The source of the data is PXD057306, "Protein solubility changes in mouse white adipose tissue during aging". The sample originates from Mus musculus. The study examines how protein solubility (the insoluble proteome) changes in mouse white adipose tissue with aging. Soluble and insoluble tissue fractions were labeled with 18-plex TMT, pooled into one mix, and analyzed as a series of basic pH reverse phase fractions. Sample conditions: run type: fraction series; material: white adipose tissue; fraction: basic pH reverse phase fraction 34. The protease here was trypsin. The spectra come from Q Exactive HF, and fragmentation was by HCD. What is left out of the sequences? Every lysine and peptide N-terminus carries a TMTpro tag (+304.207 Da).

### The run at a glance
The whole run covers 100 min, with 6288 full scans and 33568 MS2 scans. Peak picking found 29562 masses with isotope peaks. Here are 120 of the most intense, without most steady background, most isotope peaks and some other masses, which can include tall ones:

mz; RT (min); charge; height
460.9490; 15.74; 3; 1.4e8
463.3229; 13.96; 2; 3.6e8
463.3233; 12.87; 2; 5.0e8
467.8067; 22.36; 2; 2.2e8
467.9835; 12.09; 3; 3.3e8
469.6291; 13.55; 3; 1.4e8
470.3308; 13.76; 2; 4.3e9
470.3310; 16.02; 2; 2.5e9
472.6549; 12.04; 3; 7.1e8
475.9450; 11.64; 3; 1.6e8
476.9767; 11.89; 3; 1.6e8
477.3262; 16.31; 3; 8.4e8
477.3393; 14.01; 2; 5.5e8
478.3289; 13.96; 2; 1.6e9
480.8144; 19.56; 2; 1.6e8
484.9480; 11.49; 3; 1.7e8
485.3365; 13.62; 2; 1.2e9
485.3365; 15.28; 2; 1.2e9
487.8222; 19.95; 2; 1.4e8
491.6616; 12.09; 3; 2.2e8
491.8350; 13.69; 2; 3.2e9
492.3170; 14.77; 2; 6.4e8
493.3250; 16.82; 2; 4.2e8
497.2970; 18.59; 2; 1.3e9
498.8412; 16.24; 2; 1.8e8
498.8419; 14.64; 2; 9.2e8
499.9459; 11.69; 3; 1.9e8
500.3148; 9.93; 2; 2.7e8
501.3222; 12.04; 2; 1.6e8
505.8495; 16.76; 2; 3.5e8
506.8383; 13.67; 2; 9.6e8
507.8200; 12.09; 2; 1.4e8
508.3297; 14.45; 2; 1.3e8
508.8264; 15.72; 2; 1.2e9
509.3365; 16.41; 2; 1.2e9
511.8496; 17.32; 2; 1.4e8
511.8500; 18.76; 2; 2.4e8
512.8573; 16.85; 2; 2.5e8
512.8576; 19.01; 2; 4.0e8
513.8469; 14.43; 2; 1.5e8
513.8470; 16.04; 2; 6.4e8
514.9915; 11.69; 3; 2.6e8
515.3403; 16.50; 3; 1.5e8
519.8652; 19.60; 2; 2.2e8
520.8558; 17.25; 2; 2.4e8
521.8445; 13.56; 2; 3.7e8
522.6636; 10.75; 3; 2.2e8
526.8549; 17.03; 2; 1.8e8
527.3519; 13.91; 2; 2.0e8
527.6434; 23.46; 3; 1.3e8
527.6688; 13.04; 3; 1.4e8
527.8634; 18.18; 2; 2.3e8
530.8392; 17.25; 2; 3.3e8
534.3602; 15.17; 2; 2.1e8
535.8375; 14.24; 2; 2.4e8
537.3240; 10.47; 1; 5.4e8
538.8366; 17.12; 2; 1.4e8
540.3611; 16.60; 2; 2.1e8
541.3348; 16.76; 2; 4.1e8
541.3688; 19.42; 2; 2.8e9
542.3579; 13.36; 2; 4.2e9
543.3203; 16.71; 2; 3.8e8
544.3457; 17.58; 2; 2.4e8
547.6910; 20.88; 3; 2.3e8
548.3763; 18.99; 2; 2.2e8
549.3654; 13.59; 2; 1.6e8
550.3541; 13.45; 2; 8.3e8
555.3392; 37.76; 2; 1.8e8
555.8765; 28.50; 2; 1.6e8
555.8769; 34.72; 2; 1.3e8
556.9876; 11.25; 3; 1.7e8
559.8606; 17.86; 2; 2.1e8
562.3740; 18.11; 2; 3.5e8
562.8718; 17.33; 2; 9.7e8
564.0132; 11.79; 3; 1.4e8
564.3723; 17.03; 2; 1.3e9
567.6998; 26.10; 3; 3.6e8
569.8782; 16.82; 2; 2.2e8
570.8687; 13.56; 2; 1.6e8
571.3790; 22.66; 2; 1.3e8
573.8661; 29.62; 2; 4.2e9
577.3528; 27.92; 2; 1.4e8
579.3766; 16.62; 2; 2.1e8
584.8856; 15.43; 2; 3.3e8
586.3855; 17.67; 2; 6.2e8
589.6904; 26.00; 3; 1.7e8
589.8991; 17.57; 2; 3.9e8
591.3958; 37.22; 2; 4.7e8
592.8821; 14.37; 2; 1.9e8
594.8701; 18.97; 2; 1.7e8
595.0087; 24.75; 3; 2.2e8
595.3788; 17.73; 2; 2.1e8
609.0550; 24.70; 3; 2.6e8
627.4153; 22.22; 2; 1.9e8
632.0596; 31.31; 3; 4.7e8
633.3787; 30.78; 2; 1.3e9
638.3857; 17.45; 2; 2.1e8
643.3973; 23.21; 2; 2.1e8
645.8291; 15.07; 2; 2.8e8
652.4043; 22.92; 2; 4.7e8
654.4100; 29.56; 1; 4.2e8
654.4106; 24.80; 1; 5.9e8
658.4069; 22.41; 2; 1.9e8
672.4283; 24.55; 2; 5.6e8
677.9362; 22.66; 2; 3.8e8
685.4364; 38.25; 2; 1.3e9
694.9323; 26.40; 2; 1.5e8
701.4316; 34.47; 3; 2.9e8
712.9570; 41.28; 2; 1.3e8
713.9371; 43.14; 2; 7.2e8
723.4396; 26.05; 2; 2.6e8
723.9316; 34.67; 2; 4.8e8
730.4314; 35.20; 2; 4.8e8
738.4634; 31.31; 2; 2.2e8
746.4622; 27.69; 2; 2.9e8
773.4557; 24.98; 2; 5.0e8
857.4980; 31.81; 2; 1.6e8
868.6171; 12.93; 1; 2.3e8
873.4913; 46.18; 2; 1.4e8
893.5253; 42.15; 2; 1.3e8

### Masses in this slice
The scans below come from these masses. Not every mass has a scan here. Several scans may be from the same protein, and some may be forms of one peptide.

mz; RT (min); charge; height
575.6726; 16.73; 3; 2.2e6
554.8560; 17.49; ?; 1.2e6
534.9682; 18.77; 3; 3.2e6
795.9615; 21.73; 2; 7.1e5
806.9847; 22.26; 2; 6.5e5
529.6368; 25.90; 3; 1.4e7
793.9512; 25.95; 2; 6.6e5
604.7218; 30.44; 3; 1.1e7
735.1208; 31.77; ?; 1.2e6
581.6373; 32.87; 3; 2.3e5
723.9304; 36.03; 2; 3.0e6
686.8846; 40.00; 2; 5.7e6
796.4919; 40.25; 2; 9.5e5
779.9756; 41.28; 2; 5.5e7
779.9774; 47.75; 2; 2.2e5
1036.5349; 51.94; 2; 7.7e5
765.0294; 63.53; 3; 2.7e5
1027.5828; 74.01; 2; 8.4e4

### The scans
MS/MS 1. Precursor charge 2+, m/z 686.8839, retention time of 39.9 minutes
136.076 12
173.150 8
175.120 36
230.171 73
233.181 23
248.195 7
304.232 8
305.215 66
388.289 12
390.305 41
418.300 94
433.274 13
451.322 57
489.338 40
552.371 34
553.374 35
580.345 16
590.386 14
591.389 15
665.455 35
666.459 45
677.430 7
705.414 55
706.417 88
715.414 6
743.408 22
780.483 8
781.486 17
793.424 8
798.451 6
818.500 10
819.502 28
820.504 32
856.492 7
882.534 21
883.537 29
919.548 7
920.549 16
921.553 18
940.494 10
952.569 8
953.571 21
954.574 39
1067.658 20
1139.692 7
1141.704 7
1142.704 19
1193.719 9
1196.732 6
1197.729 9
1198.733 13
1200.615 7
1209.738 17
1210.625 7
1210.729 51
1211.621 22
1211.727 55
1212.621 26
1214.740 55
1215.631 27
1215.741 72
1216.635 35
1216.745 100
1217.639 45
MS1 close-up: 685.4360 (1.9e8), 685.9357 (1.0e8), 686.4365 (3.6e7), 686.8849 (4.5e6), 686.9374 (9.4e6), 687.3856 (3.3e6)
Leading candidate: QFYINVER
Estimated probability: 90%
From: Eukaryotic initiation factor 4A-II (Eif4a2, P10630) (or a close relative)
Assignments: intact tag 305.215, y1 175.120, b3 743.408, b2 580.345, b1 433.274, imm(Y) 136.076, y7 940.494, y6 793.424, b4 856.492, a3 715.414
Another precursor seems to contribute: LATDLTK, 2+, precursor 685.44. Ions: y1 451.322, b2 489.338, y2 552.371, b3 590.386, y3 665.455, b4 705.414, y4 780.483, b5 818.500, b6 919.548, y6 952.569

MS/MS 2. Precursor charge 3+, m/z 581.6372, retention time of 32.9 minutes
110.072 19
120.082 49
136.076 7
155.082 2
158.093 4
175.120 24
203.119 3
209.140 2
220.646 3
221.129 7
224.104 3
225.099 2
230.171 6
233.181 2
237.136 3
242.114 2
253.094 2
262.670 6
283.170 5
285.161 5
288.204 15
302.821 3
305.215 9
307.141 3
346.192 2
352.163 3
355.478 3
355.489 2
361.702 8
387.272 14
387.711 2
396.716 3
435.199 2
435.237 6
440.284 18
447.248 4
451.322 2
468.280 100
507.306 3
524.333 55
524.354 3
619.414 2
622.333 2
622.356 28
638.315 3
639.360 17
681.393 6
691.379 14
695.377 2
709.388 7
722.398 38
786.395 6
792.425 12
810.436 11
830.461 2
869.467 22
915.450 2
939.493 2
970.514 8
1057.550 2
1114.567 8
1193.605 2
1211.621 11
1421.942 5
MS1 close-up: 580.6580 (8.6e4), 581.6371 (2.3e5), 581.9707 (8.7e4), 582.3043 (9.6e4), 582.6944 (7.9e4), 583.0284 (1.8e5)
Leading candidate: YPGSTFM[Oxidation]DHVLR
Estimated probability: 99%
From: ATP-citrate synthase (Acly, Q91V92)
Assignments: b1 468.280, y4 524.333, imm(F) 120.082, y6-CH4SO 722.398, b3 622.356, y1 175.120, y7-CH4SO 869.467, imm(H) 110.072, a1 440.284, y5 639.360, y2 288.204, b4-H2O 691.379, y3 387.272, b5-H2O 792.425, y11-CH4SO 1211.621, b5 810.436, intact tag 305.215, y8-CH4SO 970.514, y10-CH4SO 1114.567, b4 709.388, imm(Y) 136.076, y4^2 262.670, a4 681.393, y6 786.395, y1-NH3 158.093, y11^2 638.315, int PGS-H2O 224.104, int DHV 352.163, y4-NH3 507.306, int HV 237.136, y9-CH4SO 1057.550, int DH 253.094, int DH-CO 225.099, int PG 155.082, y7-H2O 915.450, int HV-CO 209.140, b6-H2O 939.493, y5-NH3 622.333, int PGS 242.114

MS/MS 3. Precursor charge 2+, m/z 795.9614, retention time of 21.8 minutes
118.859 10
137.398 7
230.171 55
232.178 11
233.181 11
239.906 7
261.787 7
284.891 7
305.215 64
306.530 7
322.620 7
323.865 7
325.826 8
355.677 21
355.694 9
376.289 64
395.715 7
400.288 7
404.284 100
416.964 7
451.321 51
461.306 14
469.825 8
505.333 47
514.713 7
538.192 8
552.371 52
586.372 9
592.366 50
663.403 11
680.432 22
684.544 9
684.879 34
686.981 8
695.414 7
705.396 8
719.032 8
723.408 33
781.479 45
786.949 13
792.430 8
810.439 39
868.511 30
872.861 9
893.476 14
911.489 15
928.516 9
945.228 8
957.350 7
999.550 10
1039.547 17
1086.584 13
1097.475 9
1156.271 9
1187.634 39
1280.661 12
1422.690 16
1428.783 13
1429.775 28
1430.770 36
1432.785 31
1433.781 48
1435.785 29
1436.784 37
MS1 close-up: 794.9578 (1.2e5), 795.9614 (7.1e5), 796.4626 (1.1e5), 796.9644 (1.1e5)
Leading candidate: VTSMSTQTK
Estimated probability: 99%
From: Charged multivesicular body protein 2b (Chmp2b, Q8BJF9)
Assignments: b1 404.284, intact tag 305.215, a1 376.289, y2 552.371, y1 451.321, b3 592.366, b2 505.333, y4 781.479, y8 1187.634, b5 810.439, b4 723.408, y5 868.511, y3 680.432, b7 1039.547, b6 911.489, b6-H2O 893.476, y7 1086.584, parent-H2O^2 786.949, y3-NH3 663.403, y6 999.550, b5-H2O 792.430, b4-H2O 705.396, a4 695.414

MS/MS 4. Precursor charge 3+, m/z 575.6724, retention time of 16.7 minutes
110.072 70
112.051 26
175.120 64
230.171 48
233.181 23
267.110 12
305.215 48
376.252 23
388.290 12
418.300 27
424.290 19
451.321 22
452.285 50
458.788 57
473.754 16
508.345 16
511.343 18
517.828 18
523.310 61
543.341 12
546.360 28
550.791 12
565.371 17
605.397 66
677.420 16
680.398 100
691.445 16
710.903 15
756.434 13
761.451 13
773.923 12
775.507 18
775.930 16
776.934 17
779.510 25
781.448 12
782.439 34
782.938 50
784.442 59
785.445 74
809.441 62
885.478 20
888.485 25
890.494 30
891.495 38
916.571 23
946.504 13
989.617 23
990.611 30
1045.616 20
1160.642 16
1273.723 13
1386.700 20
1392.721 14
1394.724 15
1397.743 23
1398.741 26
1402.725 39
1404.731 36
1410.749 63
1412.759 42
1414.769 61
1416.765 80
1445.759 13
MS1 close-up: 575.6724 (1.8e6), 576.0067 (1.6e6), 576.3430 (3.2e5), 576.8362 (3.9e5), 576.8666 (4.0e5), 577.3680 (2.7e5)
Leading candidate: FIDEHATKR
Estimated probability: 99%
From: Protein disulfide-isomerase A4 (Pdia4, P08003)
Assignments: b3 680.398, imm(H) 110.072, int ATK 605.397, y1 175.120, b4 809.441, y6^2 523.310, y5^2 458.788, b1 452.285, intact tag 305.215, y4 779.510, y5 916.571, y6 1045.616, a1 424.290, b2 565.371, y7 1160.642, y3-NH3 691.445, b5^2 473.754, y8 1273.723, b5 946.504, b7-H2O^2 550.791, a4 781.448

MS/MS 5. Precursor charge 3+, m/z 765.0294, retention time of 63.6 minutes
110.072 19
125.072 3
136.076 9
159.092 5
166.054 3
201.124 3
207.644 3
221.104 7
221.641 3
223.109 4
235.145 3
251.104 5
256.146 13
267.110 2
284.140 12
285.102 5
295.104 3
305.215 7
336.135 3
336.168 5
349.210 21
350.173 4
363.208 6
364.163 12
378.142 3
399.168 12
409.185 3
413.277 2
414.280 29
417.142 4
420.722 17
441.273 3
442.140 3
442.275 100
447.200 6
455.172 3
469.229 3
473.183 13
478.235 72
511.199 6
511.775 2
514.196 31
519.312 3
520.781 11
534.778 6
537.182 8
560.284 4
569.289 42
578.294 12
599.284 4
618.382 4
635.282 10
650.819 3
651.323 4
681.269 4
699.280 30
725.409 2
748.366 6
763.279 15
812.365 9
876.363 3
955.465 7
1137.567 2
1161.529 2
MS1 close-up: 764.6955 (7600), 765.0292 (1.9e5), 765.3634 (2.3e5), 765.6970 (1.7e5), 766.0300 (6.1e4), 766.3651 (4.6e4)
Leading candidate: HPWDDISYVLPEHM[Oxidation]SM[Oxidation]
Estimated probability: 99%
From: ATP-citrate synthase (Acly, Q91V92)
Assignments: b1 442.275, b5^2 478.235, b7-H2O^2 569.289, int PWDD 514.196, y6-CH4SO 699.280, a1 414.280, imm(H) 110.072, b4^2 420.722, y6 763.279, int PW-CO 256.146, y4-CH4SO 473.183, b7^2 578.294, int PW 284.140, int PWD 399.168, int PEH 364.163, y7-CH4SO 812.365, imm(Y) 136.076, y4 537.182, b5 955.465, intact tag 305.215, b6^2 534.778, int PEHM[Oxidation] 511.199, b3^2 363.208, int HM[Oxidation] 285.102, imm(W) 159.092, int SY 251.104, int WDD 417.142, b8-H2O^2+i 651.323, int SYV 350.173, int SY-CO 223.109, y7 876.363, b8-H2O^2 650.819, b1^2 221.641, b5-H2O^2 469.229, int IS 201.124, y1 166.054, int EH 267.110, y10-CH4SO 1161.529, b7-H2O 1137.567, b3 725.409

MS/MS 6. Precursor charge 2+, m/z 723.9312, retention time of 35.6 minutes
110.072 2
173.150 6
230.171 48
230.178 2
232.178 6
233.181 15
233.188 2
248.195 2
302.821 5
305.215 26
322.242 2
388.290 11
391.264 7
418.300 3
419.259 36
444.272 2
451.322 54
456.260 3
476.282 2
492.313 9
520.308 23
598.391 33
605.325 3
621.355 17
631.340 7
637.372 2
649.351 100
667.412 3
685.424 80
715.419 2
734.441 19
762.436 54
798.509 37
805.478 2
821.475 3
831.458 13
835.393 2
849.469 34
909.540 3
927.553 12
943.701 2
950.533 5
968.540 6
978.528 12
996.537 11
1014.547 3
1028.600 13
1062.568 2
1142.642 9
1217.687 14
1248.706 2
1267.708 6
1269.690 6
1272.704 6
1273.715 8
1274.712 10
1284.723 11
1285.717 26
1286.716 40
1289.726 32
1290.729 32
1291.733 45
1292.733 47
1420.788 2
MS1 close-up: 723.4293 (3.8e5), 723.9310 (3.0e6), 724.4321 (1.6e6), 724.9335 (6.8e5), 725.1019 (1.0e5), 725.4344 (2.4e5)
Leading candidate: NTEISFK
Estimated probability: 99%
From: Fatty acid-binding protein, adipocyte (Fabp4, P04117) (or a close relative)
Assignments: b3 649.351, y3 685.424, b4 762.436, y1 451.322, y4 798.509, b1 419.259, b5 849.469, y2 598.391, intact tag 305.215, b2 520.308, a4 734.441, a3 621.355, y6 1028.600, b5-H2O 831.458, y5 927.553, b6-H2O 978.528, b6 996.537, a2 492.313, a1 391.264, b3-H2O 631.340, a6 968.540, y5-H2O 909.540, y3-H2O 667.412, a5 821.475, parent-NH3^2 715.419

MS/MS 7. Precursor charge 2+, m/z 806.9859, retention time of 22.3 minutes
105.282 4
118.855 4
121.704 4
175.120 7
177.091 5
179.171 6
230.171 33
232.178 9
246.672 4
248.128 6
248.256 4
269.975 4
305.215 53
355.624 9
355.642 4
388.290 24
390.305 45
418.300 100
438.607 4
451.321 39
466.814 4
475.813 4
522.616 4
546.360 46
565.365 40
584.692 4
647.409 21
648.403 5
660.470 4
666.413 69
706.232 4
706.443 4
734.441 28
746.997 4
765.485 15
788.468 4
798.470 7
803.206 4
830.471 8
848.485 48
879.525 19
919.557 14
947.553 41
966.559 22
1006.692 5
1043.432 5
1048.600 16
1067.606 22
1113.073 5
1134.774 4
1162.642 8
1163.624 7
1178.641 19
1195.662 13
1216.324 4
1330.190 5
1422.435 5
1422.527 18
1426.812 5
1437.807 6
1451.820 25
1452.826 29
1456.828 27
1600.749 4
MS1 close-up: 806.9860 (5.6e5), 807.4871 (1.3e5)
Leading candidate: IQTSNVTNK
Estimated probability: 99%
From: RNA-binding protein Raly (Raly, Q64012)
Assignments: b1 418.300, y3 666.413, intact tag 305.215, b5 848.485, b2 546.360, a1 390.305, b6 947.553, y2 565.365, y1 451.321, b4 734.441, y6 966.559, y7 1067.606, b3 647.409, y5 879.525, y8-NH3 1178.641, b7 1048.600, y4 765.485, a6 919.557, y8 1195.662, b8 1162.642, b5-H2O 830.471, parent-NH3^2 798.470, y3-H2O 648.403, a4 706.443

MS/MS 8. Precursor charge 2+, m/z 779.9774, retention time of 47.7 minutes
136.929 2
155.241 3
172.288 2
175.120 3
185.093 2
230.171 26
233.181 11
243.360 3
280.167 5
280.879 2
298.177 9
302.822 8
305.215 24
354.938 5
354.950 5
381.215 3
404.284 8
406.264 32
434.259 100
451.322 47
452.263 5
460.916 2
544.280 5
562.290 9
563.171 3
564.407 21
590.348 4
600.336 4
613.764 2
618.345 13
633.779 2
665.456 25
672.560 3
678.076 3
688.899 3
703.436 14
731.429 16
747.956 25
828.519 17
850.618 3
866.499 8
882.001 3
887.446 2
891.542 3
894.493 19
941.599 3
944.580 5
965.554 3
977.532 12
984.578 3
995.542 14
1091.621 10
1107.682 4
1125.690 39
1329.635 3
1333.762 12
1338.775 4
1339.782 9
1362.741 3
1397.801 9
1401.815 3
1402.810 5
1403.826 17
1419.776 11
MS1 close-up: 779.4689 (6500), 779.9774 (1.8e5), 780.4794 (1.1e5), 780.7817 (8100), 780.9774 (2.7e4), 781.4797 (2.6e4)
Leading candidate: EPSLYTIK
Estimated probability: 99%
From: Coatomer subunit zeta-2 (Copz2, Q9JHH9)
Assignments: b1 434.259, y1 451.322, y7 1125.690, a1 406.264, y3 665.456, intact tag 305.215, y2 564.407, b5 894.493, y4 828.519, b4 731.429, b6 995.542, a4 703.436, b3 618.345, b6-H2O 977.532, int PSLYT 562.290, int PSL 298.177, a5 866.499, int PSL-H2O 280.167, a3 590.348, y7-H2O 1107.682, b3-H2O 600.336, y5 941.599, int PS 185.093

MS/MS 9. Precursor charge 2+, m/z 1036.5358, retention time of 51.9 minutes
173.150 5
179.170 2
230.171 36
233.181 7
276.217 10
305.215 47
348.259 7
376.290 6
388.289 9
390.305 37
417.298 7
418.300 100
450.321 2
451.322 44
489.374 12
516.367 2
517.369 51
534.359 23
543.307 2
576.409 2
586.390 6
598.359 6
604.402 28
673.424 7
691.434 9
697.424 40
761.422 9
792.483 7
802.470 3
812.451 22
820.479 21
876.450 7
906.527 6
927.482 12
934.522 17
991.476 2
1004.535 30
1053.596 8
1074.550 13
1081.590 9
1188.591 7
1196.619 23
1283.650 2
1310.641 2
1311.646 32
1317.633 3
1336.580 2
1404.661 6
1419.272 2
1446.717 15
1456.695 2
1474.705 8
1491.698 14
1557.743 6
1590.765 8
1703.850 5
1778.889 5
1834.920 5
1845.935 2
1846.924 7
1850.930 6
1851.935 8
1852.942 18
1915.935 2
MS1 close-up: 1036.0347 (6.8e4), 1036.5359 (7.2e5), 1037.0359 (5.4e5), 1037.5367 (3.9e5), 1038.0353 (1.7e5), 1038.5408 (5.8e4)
Leading candidate: LVSSENFDDYM[Oxidation]K
Estimated probability: 99%
From: Fatty acid-binding protein, adipocyte (Fabp4, P04117)
Assignments: b1 418.300, b2 517.369, intact tag 305.215, y1 451.322, y3-CH4SO 697.424, a1 390.305, b9 1311.646, parent-CH4SO^2 1004.535, b3 604.402, b8 1196.619, y2-CH4SO 534.359, y4-CH4SO 812.451, b5 820.479, b6 934.522, a10 1446.717, y10-CH4SO 1491.698, y6-CH4SO 1074.550, y5-CH4SO 927.482, a2 489.374, y3 761.422, b4 691.434, b7 1081.590, a7 1053.596, y11-CH4SO 1590.765, b10 1474.705, a5 792.483, y4 876.450, y7-CH4SO 1188.591, b4-H2O 673.424, y2 598.359, y9-CH4SO 1404.661, b3-H2O 586.390, b11-CH4SO 1557.743, a6 906.527, y8-CH4SO 1317.633, b5-H2O 802.470, y5 991.476, a9 1283.650, b10-H2O 1456.695, a3 576.409

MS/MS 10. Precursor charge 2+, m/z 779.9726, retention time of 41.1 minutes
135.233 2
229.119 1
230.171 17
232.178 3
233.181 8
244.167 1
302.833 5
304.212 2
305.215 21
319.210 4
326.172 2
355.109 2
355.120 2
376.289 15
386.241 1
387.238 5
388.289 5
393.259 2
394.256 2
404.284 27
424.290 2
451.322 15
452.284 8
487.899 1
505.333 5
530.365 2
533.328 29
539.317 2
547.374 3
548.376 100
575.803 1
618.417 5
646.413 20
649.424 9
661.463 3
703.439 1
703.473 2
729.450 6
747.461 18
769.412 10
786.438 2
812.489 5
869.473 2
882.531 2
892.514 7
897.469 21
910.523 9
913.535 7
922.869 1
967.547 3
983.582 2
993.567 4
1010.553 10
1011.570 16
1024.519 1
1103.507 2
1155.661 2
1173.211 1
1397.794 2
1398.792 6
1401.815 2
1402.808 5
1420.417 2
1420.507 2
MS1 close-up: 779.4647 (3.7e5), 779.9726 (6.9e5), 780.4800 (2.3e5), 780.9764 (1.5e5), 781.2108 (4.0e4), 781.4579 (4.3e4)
Leading candidate: VEITYTPK
Estimated probability: 99%
From: Isocitrate dehydrogenase [NADP] cytoplasmic (Idh1, O88844)
Assignments: y2 548.376, b2 533.328, b1 404.284, intact tag 305.215, b3 646.413, b4 747.461, b6 1011.570, y1 451.322, a1 376.289, b5 910.523, y3 649.424, b5-H2O 892.514, y5 913.535, b4-H2O 729.450, y4 812.489, a3 618.417, a2 505.333, b6-H2O 993.567, y7 1155.661, a5 882.531, y2-H2O 530.365, a6 983.582
Another precursor seems to contribute: FSTEQLPK, 2+, precursor 779.46. Ions: b2 539.317, y3 661.463, b4 769.412, b5 897.469, b6 1010.553

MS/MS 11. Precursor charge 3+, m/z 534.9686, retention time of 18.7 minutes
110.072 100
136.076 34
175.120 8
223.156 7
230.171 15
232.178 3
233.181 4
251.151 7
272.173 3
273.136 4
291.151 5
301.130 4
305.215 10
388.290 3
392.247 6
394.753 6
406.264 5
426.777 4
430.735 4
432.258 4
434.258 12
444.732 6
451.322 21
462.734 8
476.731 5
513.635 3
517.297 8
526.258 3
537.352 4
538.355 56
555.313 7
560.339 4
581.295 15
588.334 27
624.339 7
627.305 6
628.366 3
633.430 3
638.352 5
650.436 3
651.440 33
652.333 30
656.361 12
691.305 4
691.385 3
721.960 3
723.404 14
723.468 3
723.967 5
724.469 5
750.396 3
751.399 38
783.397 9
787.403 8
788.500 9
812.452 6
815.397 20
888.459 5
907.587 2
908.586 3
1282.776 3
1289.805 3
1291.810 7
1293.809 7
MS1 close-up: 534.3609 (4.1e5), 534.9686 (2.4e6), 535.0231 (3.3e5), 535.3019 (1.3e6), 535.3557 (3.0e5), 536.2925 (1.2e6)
Leading candidate: EM[Oxidation]AYHLSK
Estimated probability: 99%
From: 11-beta-hydroxysteroid dehydrogenase 1 (Hsd11b1, P50172)
Assignments: imm(H) 110.072, y2 538.355, b4-CH4SO 751.399, imm(Y) 136.076, y3 651.440, b3 652.333, b3-CH4SO 588.334, y1 451.322, b4 815.397, b2 581.295, b1 434.258, intact tag 305.215, y4 788.500, b2-CH4SO 517.297, a4 787.403, int HL 251.151, int HL-CO 223.156, a3 624.339, y4^2 394.753, b5-CH4SO 888.459, a1 406.264, b5^2 476.731, int YH 301.130, int YH-CO 273.136, parent-CH4SO^3 513.635, y3-H2O 633.430

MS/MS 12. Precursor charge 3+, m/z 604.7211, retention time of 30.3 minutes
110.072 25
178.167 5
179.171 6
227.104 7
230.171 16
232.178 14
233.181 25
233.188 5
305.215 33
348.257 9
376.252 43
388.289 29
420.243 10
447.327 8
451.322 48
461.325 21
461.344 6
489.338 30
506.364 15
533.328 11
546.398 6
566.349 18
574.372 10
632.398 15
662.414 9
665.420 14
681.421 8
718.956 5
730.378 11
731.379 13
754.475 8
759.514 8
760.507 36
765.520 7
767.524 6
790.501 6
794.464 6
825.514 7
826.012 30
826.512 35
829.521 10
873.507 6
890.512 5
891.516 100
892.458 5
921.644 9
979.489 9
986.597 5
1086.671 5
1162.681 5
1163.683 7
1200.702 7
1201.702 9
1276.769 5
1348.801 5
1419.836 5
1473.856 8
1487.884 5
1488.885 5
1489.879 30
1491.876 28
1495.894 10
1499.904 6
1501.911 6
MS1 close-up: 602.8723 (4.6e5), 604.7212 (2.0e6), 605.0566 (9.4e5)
Leading candidate: ALKPEVDK
Estimated probability: 99%
From: Catenin alpha-1 (Ctnna1, P26231)
Assignments: y5 891.516, y1 451.322, b1 376.252, intact tag 305.215, b2 489.338, b3^2 461.325, y2 566.349, y3 665.420, b5^2 574.372, a1 348.257, b3 921.644, y6^2 662.414, b7^2 681.421, y4 794.464, a2 461.344, y5-H2O 873.507, y7^2 718.956

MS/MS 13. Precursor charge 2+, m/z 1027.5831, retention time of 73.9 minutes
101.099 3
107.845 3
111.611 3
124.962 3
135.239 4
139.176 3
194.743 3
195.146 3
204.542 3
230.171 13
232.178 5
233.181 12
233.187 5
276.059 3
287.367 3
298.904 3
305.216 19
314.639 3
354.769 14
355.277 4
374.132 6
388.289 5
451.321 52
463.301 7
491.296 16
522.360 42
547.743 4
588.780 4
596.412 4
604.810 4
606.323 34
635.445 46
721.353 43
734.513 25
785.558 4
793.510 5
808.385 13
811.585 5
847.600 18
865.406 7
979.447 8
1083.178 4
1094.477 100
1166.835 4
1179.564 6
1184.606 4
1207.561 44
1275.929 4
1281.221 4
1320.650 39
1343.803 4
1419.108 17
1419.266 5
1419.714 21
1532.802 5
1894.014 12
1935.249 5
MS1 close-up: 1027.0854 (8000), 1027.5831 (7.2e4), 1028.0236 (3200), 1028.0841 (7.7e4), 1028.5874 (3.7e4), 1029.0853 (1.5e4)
Leading candidate: WDDSGNDIIVLAK
Estimated probability: 99%
From: Catenin alpha-1 (Ctnna1, P26231) (or a close relative)
Assignments: b7 1094.477, y1 451.321, y3 635.445, b8 1207.561, b3 721.353, y2 522.360, b9 1320.650, b2 606.323, y4 734.513, b10 1419.714, intact tag 305.216, y5 847.600, b1 491.296, b4 808.385, b6 979.447, a1 463.301, b5 865.406, a8 1179.564, int DSGN 374.132, b11 1532.802

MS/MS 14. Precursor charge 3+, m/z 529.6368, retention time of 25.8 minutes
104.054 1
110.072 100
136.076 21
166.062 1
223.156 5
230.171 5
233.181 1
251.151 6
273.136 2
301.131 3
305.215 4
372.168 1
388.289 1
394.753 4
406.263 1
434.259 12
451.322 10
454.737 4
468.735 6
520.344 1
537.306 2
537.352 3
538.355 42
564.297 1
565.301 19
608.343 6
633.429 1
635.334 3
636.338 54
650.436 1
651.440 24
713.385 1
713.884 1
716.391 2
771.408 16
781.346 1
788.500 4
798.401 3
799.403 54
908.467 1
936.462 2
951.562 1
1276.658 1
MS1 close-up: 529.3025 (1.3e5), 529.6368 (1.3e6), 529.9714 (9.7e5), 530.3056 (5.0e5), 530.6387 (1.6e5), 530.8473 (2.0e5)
Relative to scan 11, this peptide measures about 16.00 Da lighter. Shared peaks include that scan's b1, y1, y2, y3, y4 and y4^2. Shifted by that mass, divided by the ion's charge: scan 11's b2 to 565.301, b3 to 636.338, b4 to 799.403, b5^2 to 468.735.
Leading candidate: EMAYHLSK
Estimated probability: 99%
From: 11-beta-hydroxysteroid dehydrogenase 1 (Hsd11b1, P50172)
Assignments: imm(H) 110.072, b3 636.338, b4 799.403, y2 538.355, y3 651.440, imm(Y) 136.076, b2 565.301, a4 771.408, b1 434.259, y1 451.322, b5^2 468.735, a3 608.343, int HL 251.151, int HL-CO 223.156, y4 788.500, intact tag 305.215, y4^2 394.753, int YH 301.131, int YH-CO 273.136, b5 936.462, a2 537.306, y3-H2O 633.429, a5 908.467, imm(M) 104.054, int AYH 372.168, y2-H2O 520.344, a1 406.263, y5 951.562

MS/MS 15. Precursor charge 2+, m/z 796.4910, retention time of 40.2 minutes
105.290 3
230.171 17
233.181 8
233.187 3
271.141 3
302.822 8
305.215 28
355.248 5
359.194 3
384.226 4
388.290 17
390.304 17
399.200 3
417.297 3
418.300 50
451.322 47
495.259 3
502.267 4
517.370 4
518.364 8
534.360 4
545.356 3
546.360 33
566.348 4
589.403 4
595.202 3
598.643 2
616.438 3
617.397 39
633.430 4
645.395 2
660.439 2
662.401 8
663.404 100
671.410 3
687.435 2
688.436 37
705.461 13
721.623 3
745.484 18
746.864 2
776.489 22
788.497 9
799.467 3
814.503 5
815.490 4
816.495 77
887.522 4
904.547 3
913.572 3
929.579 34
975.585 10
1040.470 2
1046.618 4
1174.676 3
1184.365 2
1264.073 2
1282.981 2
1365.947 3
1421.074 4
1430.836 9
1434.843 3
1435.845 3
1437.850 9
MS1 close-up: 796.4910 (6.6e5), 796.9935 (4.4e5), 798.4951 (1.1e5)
Leading candidate: LQAAQLPDK
Estimated probability: 99%
From: Macrosialin (Cd68, P31996)
Assignments: y3 663.404, b5 816.495, b1 418.300, y1 451.322, b3 617.397, b4 688.436, b6 929.579, b2 546.360, intact tag 305.215, y4 776.489, a1 390.304, y6 975.585, a5 788.497, a2 518.364, int AAQL 384.226, y7 1046.618, a3 589.403, y2 566.348, y5-NH3 887.522, int QAAQ 399.200, b5-NH3 799.467, int QAA 271.141, y8 1174.676, y5 904.547, b4-NH3 671.410, a4 660.439, y3-H2O 645.395

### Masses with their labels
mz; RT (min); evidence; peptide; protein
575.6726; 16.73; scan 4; FIDEHATKR; Pdia4
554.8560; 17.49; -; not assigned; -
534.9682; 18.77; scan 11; EM[Oxidation]AYHLSK; Hsd11b1
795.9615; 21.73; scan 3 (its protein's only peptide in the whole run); VTSMSTQTK; Chmp2b (rests on one peptide)
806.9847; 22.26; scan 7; IQTSNVTNK; Raly
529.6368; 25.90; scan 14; EMAYHLSK; Hsd11b1
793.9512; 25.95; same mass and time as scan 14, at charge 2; EMAYHLSK; Hsd11b1
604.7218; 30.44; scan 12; ALKPEVDK; Ctnna1
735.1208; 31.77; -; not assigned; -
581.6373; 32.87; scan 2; YPGSTFM[Oxidation]DHVLR; Acly
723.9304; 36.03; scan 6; NTEISFK; Fabp4 (or a close relative)
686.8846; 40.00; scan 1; QFYINVER; Eif4a2 (or a close relative)
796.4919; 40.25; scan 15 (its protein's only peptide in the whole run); LQAAQLPDK; Cd68 (rests on one peptide)
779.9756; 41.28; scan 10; VEITYTPK; Idh1
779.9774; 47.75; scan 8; EPSLYTIK; Copz2
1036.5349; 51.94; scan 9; LVSSENFDDYM[Oxidation]K; Fabp4
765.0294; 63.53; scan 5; HPWDDISYVLPEHM[Oxidation]SM[Oxidation]; Acly
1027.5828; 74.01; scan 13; WDDSGNDIIVLAK; Ctnna1 (or a close relative)

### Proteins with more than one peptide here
- Scans 2 and 5: 2 peptides of ATP-citrate synthase (Acly, Q91V92). These scans cover residues 682-693 and 1076-1091 of its 1091 residues.
- Scans 6 and 9: 2 peptides of Fatty acid-binding protein, adipocyte (Fabp4, P04117). These scans cover residues 11-22 and 60-66 of its 132 residues. 1 of the peptides could also come from a close relative.
- Scans 12 and 13: 2 peptides of Catenin alpha-1 (Ctnna1, P26231). These scans cover residues 179-186 and 705-717 of its 906 residues. 1 of the peptides could also come from a close relative.